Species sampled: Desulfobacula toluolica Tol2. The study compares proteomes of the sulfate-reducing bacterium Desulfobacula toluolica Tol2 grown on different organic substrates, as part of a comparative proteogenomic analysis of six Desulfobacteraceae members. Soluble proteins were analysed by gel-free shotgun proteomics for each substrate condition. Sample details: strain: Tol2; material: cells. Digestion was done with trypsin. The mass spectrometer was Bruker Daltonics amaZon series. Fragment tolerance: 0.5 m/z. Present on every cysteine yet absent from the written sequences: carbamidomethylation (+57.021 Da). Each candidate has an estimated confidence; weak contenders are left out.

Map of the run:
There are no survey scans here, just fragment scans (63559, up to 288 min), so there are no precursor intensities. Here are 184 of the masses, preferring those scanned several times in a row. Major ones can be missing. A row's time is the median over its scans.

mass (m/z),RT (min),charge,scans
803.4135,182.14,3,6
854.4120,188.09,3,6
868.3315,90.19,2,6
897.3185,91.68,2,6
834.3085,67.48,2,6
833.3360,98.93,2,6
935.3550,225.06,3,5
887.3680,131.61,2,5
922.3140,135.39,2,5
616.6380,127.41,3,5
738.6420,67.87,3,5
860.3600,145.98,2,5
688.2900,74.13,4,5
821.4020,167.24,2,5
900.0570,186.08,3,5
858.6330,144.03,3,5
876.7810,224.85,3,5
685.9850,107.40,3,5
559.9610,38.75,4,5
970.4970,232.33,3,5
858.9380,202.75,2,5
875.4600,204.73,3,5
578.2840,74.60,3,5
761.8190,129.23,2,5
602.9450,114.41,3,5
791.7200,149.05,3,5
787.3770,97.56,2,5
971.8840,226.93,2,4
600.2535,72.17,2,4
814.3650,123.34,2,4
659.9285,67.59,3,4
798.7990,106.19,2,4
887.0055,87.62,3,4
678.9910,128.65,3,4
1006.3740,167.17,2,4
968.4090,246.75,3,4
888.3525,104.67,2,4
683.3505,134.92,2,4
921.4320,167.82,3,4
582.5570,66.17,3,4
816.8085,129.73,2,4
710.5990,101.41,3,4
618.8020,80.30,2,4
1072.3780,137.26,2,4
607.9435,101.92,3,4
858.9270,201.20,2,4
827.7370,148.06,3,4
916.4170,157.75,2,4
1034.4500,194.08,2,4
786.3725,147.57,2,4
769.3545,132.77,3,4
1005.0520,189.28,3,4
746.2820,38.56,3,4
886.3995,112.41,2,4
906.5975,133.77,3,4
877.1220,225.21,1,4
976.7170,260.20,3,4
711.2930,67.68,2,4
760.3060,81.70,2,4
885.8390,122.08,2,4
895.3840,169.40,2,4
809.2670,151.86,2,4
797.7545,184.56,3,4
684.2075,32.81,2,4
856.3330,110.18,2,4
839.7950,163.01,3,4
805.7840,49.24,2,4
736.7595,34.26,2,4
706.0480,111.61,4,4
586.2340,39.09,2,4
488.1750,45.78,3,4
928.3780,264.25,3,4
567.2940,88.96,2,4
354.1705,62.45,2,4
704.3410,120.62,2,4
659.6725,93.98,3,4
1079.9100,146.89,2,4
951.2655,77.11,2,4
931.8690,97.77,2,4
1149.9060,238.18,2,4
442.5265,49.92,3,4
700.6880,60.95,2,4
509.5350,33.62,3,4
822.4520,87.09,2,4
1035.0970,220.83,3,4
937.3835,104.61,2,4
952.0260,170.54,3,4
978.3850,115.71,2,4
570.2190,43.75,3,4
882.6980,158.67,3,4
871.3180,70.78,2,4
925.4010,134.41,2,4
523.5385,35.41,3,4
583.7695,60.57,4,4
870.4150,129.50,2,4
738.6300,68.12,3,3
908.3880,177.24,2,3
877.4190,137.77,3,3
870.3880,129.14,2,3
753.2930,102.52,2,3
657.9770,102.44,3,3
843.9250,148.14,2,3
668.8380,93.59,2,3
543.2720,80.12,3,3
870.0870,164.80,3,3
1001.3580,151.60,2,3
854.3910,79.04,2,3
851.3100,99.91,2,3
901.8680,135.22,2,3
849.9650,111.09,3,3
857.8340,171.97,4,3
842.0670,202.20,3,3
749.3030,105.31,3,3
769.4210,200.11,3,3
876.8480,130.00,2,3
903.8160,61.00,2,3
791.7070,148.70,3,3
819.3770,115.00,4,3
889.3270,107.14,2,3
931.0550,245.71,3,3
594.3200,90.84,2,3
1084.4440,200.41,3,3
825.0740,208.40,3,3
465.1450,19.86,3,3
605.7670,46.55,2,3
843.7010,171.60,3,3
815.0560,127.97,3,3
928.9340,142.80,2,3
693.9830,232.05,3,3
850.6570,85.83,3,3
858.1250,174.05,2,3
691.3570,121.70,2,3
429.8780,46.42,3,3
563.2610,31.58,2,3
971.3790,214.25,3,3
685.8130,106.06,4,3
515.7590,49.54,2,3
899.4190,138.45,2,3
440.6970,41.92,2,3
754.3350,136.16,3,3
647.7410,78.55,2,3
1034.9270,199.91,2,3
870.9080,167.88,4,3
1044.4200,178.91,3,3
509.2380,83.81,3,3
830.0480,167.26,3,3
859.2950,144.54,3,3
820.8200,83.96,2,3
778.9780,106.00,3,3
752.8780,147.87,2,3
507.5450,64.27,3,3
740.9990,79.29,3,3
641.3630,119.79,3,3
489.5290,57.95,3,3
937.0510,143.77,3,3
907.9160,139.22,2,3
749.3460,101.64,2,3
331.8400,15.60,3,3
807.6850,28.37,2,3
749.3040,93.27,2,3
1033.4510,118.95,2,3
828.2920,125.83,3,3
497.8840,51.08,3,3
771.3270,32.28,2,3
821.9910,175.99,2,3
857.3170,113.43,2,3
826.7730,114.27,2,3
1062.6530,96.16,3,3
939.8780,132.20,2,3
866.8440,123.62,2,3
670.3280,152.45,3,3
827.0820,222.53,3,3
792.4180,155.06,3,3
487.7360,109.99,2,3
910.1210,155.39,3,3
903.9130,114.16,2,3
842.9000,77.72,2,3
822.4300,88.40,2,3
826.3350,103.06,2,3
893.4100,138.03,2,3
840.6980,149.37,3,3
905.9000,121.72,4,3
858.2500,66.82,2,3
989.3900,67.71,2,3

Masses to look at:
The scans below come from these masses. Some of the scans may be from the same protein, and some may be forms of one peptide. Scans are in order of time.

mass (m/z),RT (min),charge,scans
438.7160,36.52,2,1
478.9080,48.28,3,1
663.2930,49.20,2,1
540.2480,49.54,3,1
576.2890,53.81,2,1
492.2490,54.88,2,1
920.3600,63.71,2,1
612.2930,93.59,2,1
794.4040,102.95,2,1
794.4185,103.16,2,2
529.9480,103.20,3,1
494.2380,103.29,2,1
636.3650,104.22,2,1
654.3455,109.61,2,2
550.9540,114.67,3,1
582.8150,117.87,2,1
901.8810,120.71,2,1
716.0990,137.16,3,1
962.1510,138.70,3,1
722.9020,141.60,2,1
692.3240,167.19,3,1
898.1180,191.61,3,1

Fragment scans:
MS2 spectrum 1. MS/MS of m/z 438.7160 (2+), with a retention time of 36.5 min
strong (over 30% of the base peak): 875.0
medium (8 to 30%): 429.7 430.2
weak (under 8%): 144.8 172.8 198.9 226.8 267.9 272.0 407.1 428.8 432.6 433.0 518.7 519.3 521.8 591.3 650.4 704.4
Interpretation: PEQDFIK (confidence 0.65); else something unlisted (confidence 0.35)
Source protein: Uncharacterized protein (TOL2_C42670, K0NQI7), if the peptide is right
Matched peaks:
ion	m/z
prec-H2O++	429.7
b2	226.8
y3	407.1

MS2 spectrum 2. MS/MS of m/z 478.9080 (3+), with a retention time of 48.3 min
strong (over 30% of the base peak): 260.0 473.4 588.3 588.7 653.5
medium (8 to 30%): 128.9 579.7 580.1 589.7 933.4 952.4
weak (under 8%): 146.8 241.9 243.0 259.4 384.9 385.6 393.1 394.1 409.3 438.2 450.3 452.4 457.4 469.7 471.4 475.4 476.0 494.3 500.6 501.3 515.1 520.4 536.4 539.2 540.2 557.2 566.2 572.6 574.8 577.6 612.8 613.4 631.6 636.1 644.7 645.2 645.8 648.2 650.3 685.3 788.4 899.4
Interpretation: KYNLEHNFEIK (confidence 0.99)
Source protein: Conserved uncharacterized CCG domain protein (TOL2_C18950, K0NG09)
Matched peaks:
ion	m/z
b9++	588.3
y10++	653.5
y2	260.0
b9-NH3++ or b9-H2O++	579.7
y5	650.3
b4-H2O	501.3
y4	536.4
b5	648.2

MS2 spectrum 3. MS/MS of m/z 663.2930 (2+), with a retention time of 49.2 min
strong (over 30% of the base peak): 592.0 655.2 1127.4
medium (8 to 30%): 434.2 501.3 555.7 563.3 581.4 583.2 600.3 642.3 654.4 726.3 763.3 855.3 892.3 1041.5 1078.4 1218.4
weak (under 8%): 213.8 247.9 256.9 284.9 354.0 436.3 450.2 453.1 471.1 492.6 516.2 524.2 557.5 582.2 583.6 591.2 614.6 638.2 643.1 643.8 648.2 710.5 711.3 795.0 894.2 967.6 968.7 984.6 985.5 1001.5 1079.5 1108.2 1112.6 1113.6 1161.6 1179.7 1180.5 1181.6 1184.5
Interpretation: AAAAGEEYEWTK (confidence 0.99)
Source protein: Rubrerythrin (rbr, K0NBY8)
Matched peaks:
ion	m/z
y10++	592.0
prec-NH3++	655.2
y5	726.3
y8	1041.5
y3	434.2
y6	855.3
b9	892.3
b8	763.3
prec-H2O++	654.4
b7	600.3
y4	563.3
b10	1078.4
b6	471.1
b10 isotope	1079.5

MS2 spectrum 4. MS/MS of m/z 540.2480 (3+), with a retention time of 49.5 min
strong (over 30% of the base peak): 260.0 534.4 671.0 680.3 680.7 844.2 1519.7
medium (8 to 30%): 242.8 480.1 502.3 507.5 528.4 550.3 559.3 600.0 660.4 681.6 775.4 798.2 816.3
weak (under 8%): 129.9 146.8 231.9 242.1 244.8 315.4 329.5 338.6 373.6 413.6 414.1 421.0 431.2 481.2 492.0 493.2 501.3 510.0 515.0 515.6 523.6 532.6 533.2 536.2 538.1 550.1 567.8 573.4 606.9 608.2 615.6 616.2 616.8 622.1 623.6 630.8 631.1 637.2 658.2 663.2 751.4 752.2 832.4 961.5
Interpretation: VCCTHSVDSAIELK (confidence 0.99)
Source protein: HdlA6: heterodisulfide reductase-like protein, iron-sulfur subunit (hdlA6, K0N9I1)
Matched peaks:
ion	m/z
prec-H2O+++	534.4
y12++ or b12++	680.3
y13	1519.7
b2	260.0
b7	844.2
y7	775.4
y11++	600.0
b10++	559.3
y13+++	507.5
y4	502.3
y4-H2O++	242.8
y6	660.4
b8++	480.1
y5	573.4
b11-H2O++	606.9
y13-H2O++	751.4
b9++	523.6
b5	658.2
y9	961.5
b5++	329.5

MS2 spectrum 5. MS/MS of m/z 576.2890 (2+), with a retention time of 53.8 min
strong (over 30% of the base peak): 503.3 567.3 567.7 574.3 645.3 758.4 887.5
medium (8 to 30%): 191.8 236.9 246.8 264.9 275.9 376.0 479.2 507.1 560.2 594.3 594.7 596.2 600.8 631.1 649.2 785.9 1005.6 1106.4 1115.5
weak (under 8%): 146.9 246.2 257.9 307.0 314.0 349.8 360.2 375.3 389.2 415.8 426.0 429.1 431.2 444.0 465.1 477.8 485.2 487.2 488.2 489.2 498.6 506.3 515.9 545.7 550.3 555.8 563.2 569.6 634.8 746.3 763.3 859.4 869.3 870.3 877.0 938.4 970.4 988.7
Interpretation: YTELAANIEK (confidence 0.99)
Source protein: Rubrerythrin (rbr, K0NBY8)
Matched peaks:
ion	m/z
y5	574.3
y6	645.3
prec-H2O++	567.3
y8	887.5
y7	758.4
y4	503.3
b5-H2O	560.2
b4	507.1
b2	264.9
a2	236.9
b9	1005.6
b3-H2O	376.0
b6-H2O	631.1
b6	649.2
y2	275.9
a4	479.2
b4-H2O	489.2
b8-NH3	859.4
a5	550.3
y8-H2O	869.3
b7	763.3
y9-H2O	970.4
b7-NH3	746.3
y4-H2O	485.2
y1	146.9
y3	389.2

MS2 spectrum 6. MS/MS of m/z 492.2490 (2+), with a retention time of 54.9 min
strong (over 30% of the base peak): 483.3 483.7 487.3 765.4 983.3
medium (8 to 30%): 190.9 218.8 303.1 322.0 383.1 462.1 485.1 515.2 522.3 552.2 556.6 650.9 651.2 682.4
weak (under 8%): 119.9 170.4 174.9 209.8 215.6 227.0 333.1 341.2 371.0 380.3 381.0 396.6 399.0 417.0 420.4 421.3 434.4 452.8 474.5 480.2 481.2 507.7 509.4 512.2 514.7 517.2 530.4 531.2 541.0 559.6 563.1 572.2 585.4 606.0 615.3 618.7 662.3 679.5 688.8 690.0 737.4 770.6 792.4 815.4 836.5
Interpretation: FANETVFR (confidence 0.99)
Source protein: Protein GrpE (grpE, K0N335)
Matched peaks:
ion	m/z
prec-H2O++	483.3
y6	765.4
b2	218.8
y4	522.3
y6++	383.1
b4	462.1
a2	190.9
y2	322.0
y5	651.2
y3	421.3
y1	174.9
b5	563.1
y7	836.5
b6	662.3
b3	333.1

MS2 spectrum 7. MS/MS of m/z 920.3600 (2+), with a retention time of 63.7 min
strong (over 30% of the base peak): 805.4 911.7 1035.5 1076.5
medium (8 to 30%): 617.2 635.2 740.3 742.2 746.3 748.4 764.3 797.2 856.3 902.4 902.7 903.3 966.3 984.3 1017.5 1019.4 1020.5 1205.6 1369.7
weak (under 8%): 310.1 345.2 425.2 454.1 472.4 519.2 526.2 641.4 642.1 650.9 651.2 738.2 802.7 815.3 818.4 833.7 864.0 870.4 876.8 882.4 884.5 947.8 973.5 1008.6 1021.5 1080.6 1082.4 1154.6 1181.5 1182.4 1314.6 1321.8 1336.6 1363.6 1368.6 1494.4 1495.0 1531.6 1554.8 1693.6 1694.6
Interpretation: EDVQYEGYNTDTDYK (confidence 0.99)
Source protein: KorA: 2-oxoglutarate synthase, alpha subunit (2-ketoglutarate oxidoreductase alpha chain) (korA, K0N453)
Matched peaks:
ion	m/z
prec-H2O++	911.7
y9	1076.5
y10	1205.6
y7	856.3
b8	984.3
y8	1019.4
b5-H2O	617.2
b5	635.2
b6	764.3
y6	742.2
b6-H2O	746.3
y12-H2O++ or y12-NH3++	740.3
b8-H2O	966.3
y2	310.1
y11	1368.6
y4	526.2
b10-H2O	1181.5
b11	1314.6
y5	641.4
b14	1693.6
y3	425.2
b4-H2O	454.1

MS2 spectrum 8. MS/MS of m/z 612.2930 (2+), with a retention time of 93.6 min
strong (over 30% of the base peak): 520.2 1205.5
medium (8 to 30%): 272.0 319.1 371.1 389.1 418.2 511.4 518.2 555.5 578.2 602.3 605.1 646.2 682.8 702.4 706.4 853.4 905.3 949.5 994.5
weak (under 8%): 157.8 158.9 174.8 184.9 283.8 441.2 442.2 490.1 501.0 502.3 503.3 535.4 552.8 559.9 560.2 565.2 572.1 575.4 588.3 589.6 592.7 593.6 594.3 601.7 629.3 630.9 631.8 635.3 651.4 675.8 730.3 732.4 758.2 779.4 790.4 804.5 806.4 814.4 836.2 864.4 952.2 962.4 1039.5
Interpretation: IAWFQCVGSR (confidence 0.99)
Source protein: HdlA6: heterodisulfide reductase-like protein, iron-sulfur subunit (hdlA6, K0N9I1)
Matched peaks:
ion	m/z
y8++	520.2
y5	578.2
y3	319.1
y6	706.4
b5	646.2
y8-H2O++	511.4
y7	853.4
b7	905.3
b4	518.2
b3	371.1
y4	418.2
b6	806.4
y8	1039.5
b8	962.4
b2	184.9
y5-H2O	560.2
y7-NH3	836.2

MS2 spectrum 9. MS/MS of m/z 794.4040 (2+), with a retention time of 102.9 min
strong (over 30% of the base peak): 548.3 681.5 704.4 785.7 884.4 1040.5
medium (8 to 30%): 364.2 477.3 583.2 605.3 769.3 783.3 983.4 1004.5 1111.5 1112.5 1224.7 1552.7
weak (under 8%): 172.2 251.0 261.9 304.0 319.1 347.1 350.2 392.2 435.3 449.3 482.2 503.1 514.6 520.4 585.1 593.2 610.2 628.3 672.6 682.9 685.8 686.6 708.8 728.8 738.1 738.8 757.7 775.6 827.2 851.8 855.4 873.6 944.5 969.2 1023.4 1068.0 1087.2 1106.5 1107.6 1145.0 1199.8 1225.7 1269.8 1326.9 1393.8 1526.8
Interpretation: ILHLAGVDWTYGSR (confidence 0.99)
Source protein: Conserved uncharacterized CCG domain protein (TOL2_C18950, K0NG09)
Matched peaks:
ion	m/z
y12++	681.5
y9	1040.5
y7	884.4
prec-H2O++	785.7
b5	548.3
b7	704.4
y6	769.3
b4	477.3
b3	364.2
y10	1111.5
y5	583.2
b6	605.3
y8	983.4
y11	1224.7
y4	482.2
y11 isotope	1225.7
a4	449.3
a5	520.4
y3	319.1
b11	1269.8
b10	1106.5
y9-NH3	1023.4
y13++	738.1

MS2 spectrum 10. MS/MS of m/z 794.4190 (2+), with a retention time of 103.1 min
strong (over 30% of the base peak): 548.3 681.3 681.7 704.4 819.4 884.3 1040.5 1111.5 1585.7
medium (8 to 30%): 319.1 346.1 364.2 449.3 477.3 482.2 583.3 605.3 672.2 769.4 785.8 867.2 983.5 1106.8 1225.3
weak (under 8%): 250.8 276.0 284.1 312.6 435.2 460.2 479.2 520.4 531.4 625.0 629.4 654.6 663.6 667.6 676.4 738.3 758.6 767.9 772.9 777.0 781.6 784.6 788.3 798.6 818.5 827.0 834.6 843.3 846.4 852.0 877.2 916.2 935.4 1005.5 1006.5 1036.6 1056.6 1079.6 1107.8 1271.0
The same precursor as scan 9 and at about the same time. Shared peaks include scan 9's y4, y5, y6, y7, y8, y9, y10 and y12++.
Interpretation: ILHLAGVDWTYGSR (confidence 0.99)
Source protein: Conserved uncharacterized CCG domain protein (TOL2_C18950, K0NG09)
Matched peaks:
ion	m/z
y9	1040.5
y12++	681.3
b5	548.3
y7	884.3
b7	704.4
y10	1111.5
b8	819.4
y6	769.4
b3	364.2
b4	477.3
b6	605.3
y5	583.3
y4	482.2
y8	983.5
b10	1106.8
a4	449.3
y12-H2O++	672.2
b3-H2O	346.1
y3	319.1
a5	520.4
b10 isotope	1107.8
b4-NH3	460.2
b9	1005.5
a7	676.4

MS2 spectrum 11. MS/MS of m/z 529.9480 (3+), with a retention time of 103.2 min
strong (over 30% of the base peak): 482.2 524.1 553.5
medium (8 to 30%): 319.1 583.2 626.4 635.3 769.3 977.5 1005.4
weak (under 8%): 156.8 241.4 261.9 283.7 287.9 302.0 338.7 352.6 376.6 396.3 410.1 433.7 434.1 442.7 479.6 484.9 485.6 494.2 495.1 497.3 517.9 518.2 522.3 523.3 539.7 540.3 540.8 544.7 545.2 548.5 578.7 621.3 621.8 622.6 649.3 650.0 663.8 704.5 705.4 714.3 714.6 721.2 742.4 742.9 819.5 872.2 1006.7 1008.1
Same neutral mass as scan 10, at another charge and at about the same time. Shared peaks include that scan's b7, b8, b9, y3, y4, y5 and y6.
Interpretation: ILHLAGVDWTYGSR (confidence 0.99)
Source protein: Conserved uncharacterized CCG domain protein (TOL2_C18950, K0NG09)
Matched peaks:
ion	m/z
prec-H2O+++	524.1
b10++	553.5
y4	482.2
y5	583.2
b9	1005.4
y3	319.1
b11++	635.3
y6	769.3
b11-H2O++	626.4
a9	977.5
b8++	410.1
b8	819.5
b7	704.5
y7++	442.7

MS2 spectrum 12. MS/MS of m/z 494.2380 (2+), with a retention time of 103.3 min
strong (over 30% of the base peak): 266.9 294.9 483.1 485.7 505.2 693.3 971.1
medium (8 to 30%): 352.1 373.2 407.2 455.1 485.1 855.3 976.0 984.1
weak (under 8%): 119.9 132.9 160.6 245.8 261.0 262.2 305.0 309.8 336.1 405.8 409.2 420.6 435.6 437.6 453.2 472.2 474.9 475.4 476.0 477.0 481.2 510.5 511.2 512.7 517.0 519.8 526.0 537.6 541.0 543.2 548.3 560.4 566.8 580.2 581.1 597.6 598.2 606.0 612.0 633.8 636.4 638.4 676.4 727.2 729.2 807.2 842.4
Interpretation: FFGMPFKN (confidence 0.99)
Source protein: Large ribosomal subunit protein uL5 (rplE, K0NNM7)
Matched peaks:
ion	m/z
y6	693.3
y4	505.2
b4	483.1
a2	266.9
b2	294.9
b7	855.3
a4	455.1
b3	352.1
prec-H2O++	485.1
y1	132.9
y2	261.0
b6	727.2
y7++	420.6
b5	580.2

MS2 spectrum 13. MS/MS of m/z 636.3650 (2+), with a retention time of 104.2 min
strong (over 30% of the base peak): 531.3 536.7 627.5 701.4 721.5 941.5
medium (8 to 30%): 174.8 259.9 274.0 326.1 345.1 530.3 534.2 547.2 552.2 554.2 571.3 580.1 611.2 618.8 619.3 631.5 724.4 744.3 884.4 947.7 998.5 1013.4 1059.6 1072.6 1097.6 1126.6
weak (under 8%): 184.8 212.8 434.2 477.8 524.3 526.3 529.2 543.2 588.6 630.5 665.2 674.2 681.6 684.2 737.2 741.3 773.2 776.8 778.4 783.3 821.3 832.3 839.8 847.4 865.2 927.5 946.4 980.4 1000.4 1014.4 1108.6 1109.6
Interpretation: IVLNMGLGEAVR (confidence 0.99)
Source protein: Large ribosomal subunit protein uL5 (rplE, K0NNM7)
Matched peaks:
ion	m/z
prec-H2O++	627.5
y5	531.3
y7	701.4
y10++	530.3
y10	1059.6
b11	1097.6
b7-NH3	724.4
b10	998.5
b5	571.3
y3	345.1
b5-NH3	554.2
y2	274.0
b6-NH3	611.2
y11++	580.1
b3	326.1
b7	741.3
b10-H2O	980.4
y8	832.3
a5	543.2
y9	946.4
b9	927.5

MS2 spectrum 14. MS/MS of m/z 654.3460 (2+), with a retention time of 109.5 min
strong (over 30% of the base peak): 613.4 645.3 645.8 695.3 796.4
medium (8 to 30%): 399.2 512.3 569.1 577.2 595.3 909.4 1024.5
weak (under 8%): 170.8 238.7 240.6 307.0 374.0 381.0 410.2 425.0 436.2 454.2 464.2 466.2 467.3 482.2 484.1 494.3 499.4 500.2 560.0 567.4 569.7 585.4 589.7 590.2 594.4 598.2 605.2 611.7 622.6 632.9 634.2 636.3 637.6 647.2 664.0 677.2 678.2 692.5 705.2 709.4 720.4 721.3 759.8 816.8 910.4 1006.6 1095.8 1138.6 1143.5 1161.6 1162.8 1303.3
Interpretation: LGIDLTPSGFCK (confidence 0.99)
Source protein: HdlA6: heterodisulfide reductase-like protein, iron-sulfur subunit (hdlA6, K0N9I1)
Matched peaks:
ion	m/z
y6	695.3
y7	796.4
prec-H2O++	645.3
b6	613.4
b6-H2O	595.3
b5	512.3
b4	399.2
y9	1024.5
y8	909.4
y10++	569.1
a6	585.4
y8 isotope	910.4
y3	454.2
y2	307.0
b11	1161.6
y5	598.2
b5-H2O	494.3
y6-H2O	677.2

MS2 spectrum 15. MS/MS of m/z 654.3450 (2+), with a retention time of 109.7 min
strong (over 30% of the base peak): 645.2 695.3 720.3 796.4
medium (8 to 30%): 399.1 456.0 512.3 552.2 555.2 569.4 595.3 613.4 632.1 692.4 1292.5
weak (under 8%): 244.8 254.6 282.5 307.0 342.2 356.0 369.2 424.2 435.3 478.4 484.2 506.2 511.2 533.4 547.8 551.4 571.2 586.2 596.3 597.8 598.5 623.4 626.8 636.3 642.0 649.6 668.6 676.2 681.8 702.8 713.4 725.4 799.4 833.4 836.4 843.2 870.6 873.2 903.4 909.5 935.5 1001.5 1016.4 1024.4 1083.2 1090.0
The same precursor as scan 14 and at about the same time. Recurring here: that scan's b4, b5, b6, y6, y7, y8, y9 and y10++.
Interpretation: LGIDLTPSGFCK (confidence 0.99)
Source protein: HdlA6: heterodisulfide reductase-like protein, iron-sulfur subunit (hdlA6, K0N9I1)
Matched peaks:
ion	m/z
y6	695.3
prec-H2O++	645.2
y7	796.4
b6-H2O	595.3
b5	512.3
b6	613.4
b4	399.1
b7-H2O	692.4
y10++	569.4
y9	1024.4
y8	909.5
b9-H2O	836.4
y4	511.2
y11++	597.8
b6-H2O isotope	596.3
b10	1001.5
a5	484.2

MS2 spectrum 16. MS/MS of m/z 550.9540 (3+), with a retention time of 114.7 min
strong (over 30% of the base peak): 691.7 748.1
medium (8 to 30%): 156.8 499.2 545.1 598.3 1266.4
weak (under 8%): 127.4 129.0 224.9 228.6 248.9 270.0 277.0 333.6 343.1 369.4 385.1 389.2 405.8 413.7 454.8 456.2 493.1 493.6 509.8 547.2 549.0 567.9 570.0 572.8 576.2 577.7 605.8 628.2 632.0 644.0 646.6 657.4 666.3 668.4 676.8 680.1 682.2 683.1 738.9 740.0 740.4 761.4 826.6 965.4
Interpretation: GVIDATEWIGPLHDK (confidence 0.90)
Source protein: DctP5: TRAP dicarboxylate transporter periplasmic binding protein (dctP5, K0NH94)
Matched peaks:
ion	m/z
y13++	748.1
y12++	691.7
y13+++	499.2
y11	1266.4
b2	156.8
prec-H2O+++	545.1
y10++	598.3
y6++	333.6
b3	270.0
y12-H2O++	682.2
b4	385.1

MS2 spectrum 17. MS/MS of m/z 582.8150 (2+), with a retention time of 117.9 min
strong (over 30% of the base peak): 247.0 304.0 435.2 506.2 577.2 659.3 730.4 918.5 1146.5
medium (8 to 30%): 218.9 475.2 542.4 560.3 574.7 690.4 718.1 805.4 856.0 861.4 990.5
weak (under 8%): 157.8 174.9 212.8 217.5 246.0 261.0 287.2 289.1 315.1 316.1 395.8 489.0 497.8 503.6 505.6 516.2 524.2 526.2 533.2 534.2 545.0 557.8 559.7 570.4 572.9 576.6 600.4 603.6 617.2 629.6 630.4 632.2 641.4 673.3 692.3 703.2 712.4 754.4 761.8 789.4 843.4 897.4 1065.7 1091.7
Interpretation: VFLDLAAMER (confidence 0.99)
Source protein: Rbr6: putative rubrerythrin (rbr6, K0NJA7)
Matched peaks:
ion	m/z
y4	506.2
y8	918.5
y5	577.2
b6	659.3
y3	435.2
b2	247.0
b7	730.4
y2	304.0
b4	475.2
y7	805.4
prec-NH3++	574.7
y6	690.4
y5-NH3 or a5	560.3
b8	861.4
b9	990.5
b6-H2O	641.4
b8-H2O	843.4
b5-H2O	570.4
y6-NH3	673.3
b7-H2O	712.4
y9++	533.2
y5++	289.1
y2-NH3	287.2

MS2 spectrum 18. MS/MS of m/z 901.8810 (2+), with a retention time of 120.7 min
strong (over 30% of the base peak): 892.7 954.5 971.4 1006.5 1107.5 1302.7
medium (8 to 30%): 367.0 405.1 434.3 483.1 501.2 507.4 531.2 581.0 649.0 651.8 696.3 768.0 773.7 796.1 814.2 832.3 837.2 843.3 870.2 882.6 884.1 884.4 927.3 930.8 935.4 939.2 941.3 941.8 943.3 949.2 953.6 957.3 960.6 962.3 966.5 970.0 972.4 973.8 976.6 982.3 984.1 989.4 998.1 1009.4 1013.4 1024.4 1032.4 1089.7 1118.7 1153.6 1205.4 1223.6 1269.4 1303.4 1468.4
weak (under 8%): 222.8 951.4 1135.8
Interpretation: EQQDPSFQFDFVCR (confidence 0.99)
Source protein: Fumarate reductase iron-sulfur subunit (frdB2, K0N3I4)
Matched peaks:
ion	m/z
y7	971.4
prec-H2O++	892.7
b9	1107.5
y10	1302.7
y10++	651.8
b7-H2O	814.2
b4-H2O	483.1
b8-NH3	943.3
b8	960.6
y12++	773.7
y6	843.3
y5	696.3
y7 isotope	972.4
y9 or b10-NH3	1205.4
b7	832.3
y8	1118.7
b4	501.2
y3	434.3

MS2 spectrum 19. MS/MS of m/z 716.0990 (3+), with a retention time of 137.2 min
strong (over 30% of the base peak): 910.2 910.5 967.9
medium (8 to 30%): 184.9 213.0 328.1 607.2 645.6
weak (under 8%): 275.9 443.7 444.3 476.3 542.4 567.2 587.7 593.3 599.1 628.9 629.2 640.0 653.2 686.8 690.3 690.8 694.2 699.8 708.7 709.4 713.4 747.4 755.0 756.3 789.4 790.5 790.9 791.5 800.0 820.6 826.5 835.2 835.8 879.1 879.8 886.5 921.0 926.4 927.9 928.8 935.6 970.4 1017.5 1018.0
Interpretation: IVDPAAAELALIAGQKPVITR (confidence 0.90)
Source protein: Large ribosomal subunit protein uL5 (rplE, K0NNM7)
Matched peaks:
ion	m/z
y19++	967.9
y18++	910.5
y19+++	645.6
y18+++	607.2
b2 or b4++	213.0
b3	328.1
y15++	790.5
y13++	690.8
y14++	755.0
b18++	879.8

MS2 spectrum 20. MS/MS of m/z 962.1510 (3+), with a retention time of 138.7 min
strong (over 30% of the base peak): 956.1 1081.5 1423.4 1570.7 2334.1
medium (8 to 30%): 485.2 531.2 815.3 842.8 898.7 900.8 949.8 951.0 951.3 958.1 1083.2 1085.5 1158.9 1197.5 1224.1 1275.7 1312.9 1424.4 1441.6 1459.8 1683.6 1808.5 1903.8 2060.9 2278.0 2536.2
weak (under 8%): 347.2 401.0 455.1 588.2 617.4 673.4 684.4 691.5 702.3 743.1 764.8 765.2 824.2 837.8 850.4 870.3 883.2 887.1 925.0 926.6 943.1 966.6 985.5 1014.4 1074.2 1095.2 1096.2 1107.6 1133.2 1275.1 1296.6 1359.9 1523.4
Interpretation: GNYTLGITEHIIFPEIDYDKTDSIK selected as M+2 (confidence 0.99)
Source protein: Large ribosomal subunit protein uL5 (rplE, K0NNM7)
Matched peaks:
ion	m/z
y20	2334.1
y12	1423.4
y13	1570.7
b22	2536.2
y21++	1224.1
b13	1459.8
y10	1197.5
y20-H2O++ or y20-NH3++	1158.9
b12	1312.9
y14++	842.8
b5-H2O	531.2
y8-H2O	951.3
y12 isotope	1424.4
b13-H2O	1441.6
y14	1683.6
y8++	485.2
y15++ or y23-H2O+++	898.7
b7-NH3	702.3
y22+++	850.4
b6-H2O	588.2
y22++	1275.1
y3	347.2
y6-H2O	673.4

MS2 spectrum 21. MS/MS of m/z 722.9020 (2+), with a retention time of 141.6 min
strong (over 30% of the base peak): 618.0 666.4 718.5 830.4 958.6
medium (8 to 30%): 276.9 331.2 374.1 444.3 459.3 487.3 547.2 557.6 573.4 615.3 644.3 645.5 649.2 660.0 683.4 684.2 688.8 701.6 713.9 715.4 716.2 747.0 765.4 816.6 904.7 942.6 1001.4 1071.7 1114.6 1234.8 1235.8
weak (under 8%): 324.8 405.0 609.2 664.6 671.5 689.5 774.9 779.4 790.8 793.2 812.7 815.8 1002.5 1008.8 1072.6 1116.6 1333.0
Interpretation: LPYLQDAAELLAK (confidence 0.99)
Source protein: DctP5: TRAP dicarboxylate transporter periplasmic binding protein (dctP5, K0NH94)
Matched peaks:
ion	m/z
y12++	666.4
y9	958.6
y8	830.4
y11++	618.0
y11	1234.8
y7	715.4
prec-H2O++	713.9
y4	444.3
b5	615.3
y10	1071.7
b3	374.1
b10	1114.6
y3	331.2
y6	644.3
b9	1001.4
y5	573.4
b4	487.3
y11 isotope	1235.8
y10 isotope	1072.6
b9 isotope	1002.5

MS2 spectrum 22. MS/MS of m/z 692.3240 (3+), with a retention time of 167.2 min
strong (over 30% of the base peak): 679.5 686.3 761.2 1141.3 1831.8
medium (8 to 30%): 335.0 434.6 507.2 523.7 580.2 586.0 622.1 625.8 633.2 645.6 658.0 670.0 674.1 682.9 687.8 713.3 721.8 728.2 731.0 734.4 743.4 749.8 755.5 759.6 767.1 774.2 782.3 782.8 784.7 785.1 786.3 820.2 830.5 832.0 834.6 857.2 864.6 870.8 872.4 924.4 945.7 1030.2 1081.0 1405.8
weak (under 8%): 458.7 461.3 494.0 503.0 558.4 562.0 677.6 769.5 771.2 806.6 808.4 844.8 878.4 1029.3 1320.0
Interpretation: IDCMIGAALTLMDYN(deam)GTSK (confidence 0.90)
Source protein: HpaB: predicted 4-hydroxyphenylacetate 3-hydroxylase (hpaB, K0NI12)
Matched peaks:
ion	m/z
prec-H2O+++	686.3
b7	761.2
y14++	721.8
b16++	870.8
b14++	784.7
y5	507.2
y3	335.0
b5	633.2
b10++	523.7
b11++	580.2
y17++	924.4
y12++	658.0
y7-H2O	767.1
y14-NH3++ or y14-H2O++	713.3
b12++	645.6
y11++	622.1
y9	1029.3
y8++	458.7
y15-H2O++	769.5

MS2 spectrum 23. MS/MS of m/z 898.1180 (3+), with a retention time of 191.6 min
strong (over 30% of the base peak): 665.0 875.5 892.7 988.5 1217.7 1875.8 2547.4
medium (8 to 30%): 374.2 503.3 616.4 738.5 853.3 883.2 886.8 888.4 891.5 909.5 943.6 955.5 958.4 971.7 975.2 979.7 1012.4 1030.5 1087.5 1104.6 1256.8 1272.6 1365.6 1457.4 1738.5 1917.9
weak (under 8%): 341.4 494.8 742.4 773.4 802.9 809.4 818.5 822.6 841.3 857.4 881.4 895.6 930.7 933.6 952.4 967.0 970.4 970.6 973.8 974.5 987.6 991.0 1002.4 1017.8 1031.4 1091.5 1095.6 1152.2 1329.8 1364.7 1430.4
Interpretation: FLEGGELEITGAFPSGVIGTTLENLK (confidence 0.99)
Source protein: Rubrerythrin (rbr, K0NBY8)
Matched peaks:
ion	m/z
y8	875.5
y13++	665.0
y10	1087.5
y14++	738.5
y17++ or b17++	853.3
y4	503.3
y5	616.4
y18++ or b18++	909.5
b20-H2O++	979.7
y3	374.2
y20++ or b21-H2O++	1030.5
y9-NH3	971.7
b13	1364.7
y7	818.5
y16++	802.9
y23++	1152.2
y19++	974.5

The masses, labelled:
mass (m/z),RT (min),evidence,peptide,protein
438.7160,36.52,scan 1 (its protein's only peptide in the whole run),PEQDFIK (uncertain),"Uncharacterized protein (K0NQI7), if the peptide is right (rests on one peptide)"
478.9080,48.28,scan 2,KYNLEHNFEIK,Conserved uncharacterized CCG domain protein (K0NG09)
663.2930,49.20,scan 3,AAAAGEEYEWTK,rbr
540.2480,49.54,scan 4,VCCTHSVDSAIELK,hdlA6
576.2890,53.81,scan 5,YTELAANIEK,rbr
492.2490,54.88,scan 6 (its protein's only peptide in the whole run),FANETVFR,grpE (rests on one peptide)
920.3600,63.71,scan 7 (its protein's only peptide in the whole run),EDVQYEGYNTDTDYK,korA (rests on one peptide)
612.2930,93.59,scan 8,IAWFQCVGSR,hdlA6
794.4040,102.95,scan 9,ILHLAGVDWTYGSR,Conserved uncharacterized CCG domain protein (K0NG09)
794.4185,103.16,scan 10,ILHLAGVDWTYGSR,Conserved uncharacterized CCG domain protein (K0NG09)
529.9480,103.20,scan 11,ILHLAGVDWTYGSR,Conserved uncharacterized CCG domain protein (K0NG09)
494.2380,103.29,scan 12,FFGMPFKN,rplE
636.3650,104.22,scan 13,IVLNMGLGEAVR,rplE
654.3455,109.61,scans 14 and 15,LGIDLTPSGFCK,hdlA6
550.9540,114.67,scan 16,GVIDATEWIGPLHDK,dctP5
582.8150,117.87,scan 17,VFLDLAAMER,rbr6
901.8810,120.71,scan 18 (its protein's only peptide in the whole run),EQQDPSFQFDFVCR,frdB2 (rests on one peptide)
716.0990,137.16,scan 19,IVDPAAAELALIAGQKPVITR,rplE
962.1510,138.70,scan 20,GNYTLGITEHIIFPEIDYDKTDSIK selected as M+2,rplE
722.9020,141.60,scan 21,LPYLQDAAELLAK,dctP5
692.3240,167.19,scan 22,IDCMIGAALTLMDYN(deam)GTSK,hpaB
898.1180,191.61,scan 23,FLEGGELEITGAFPSGVIGTTLENLK,rbr

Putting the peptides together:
- Scans 2, 9, 10 and 11: 2 peptides of Conserved uncharacterized CCG domain protein (TOL2_C18950, K0NG09). These scans cover residues 191-204 and 258-268 of its 440 residues.
- Scans 3, 5 and 23: 3 peptides of Rubrerythrin (rbr, K0NBY8). These scans cover residues 63-100 and 135-144 of its 191 residues.
- Scans 4, 8, 14 and 15: 3 peptides of HdlA6: heterodisulfide reductase-like protein, iron-sulfur subunit (hdlA6, K0N9I1). These scans cover residues 265-274, 393-404 and 779-792 of its 1030 residues.
- Scans 12, 13, 19 and 20: 4 peptides of Large ribosomal subunit protein uL5 (rplE, K0NNM7). These scans cover residues 34-45, 49-69, 126-150 and 172-179 of its 179 residues.
- Scans 16 and 21: 2 peptides of DctP5: TRAP dicarboxylate transporter periplasmic binding protein (dctP5, K0NH94). These scans cover residues 47-59 and 212-226 of its 369 residues.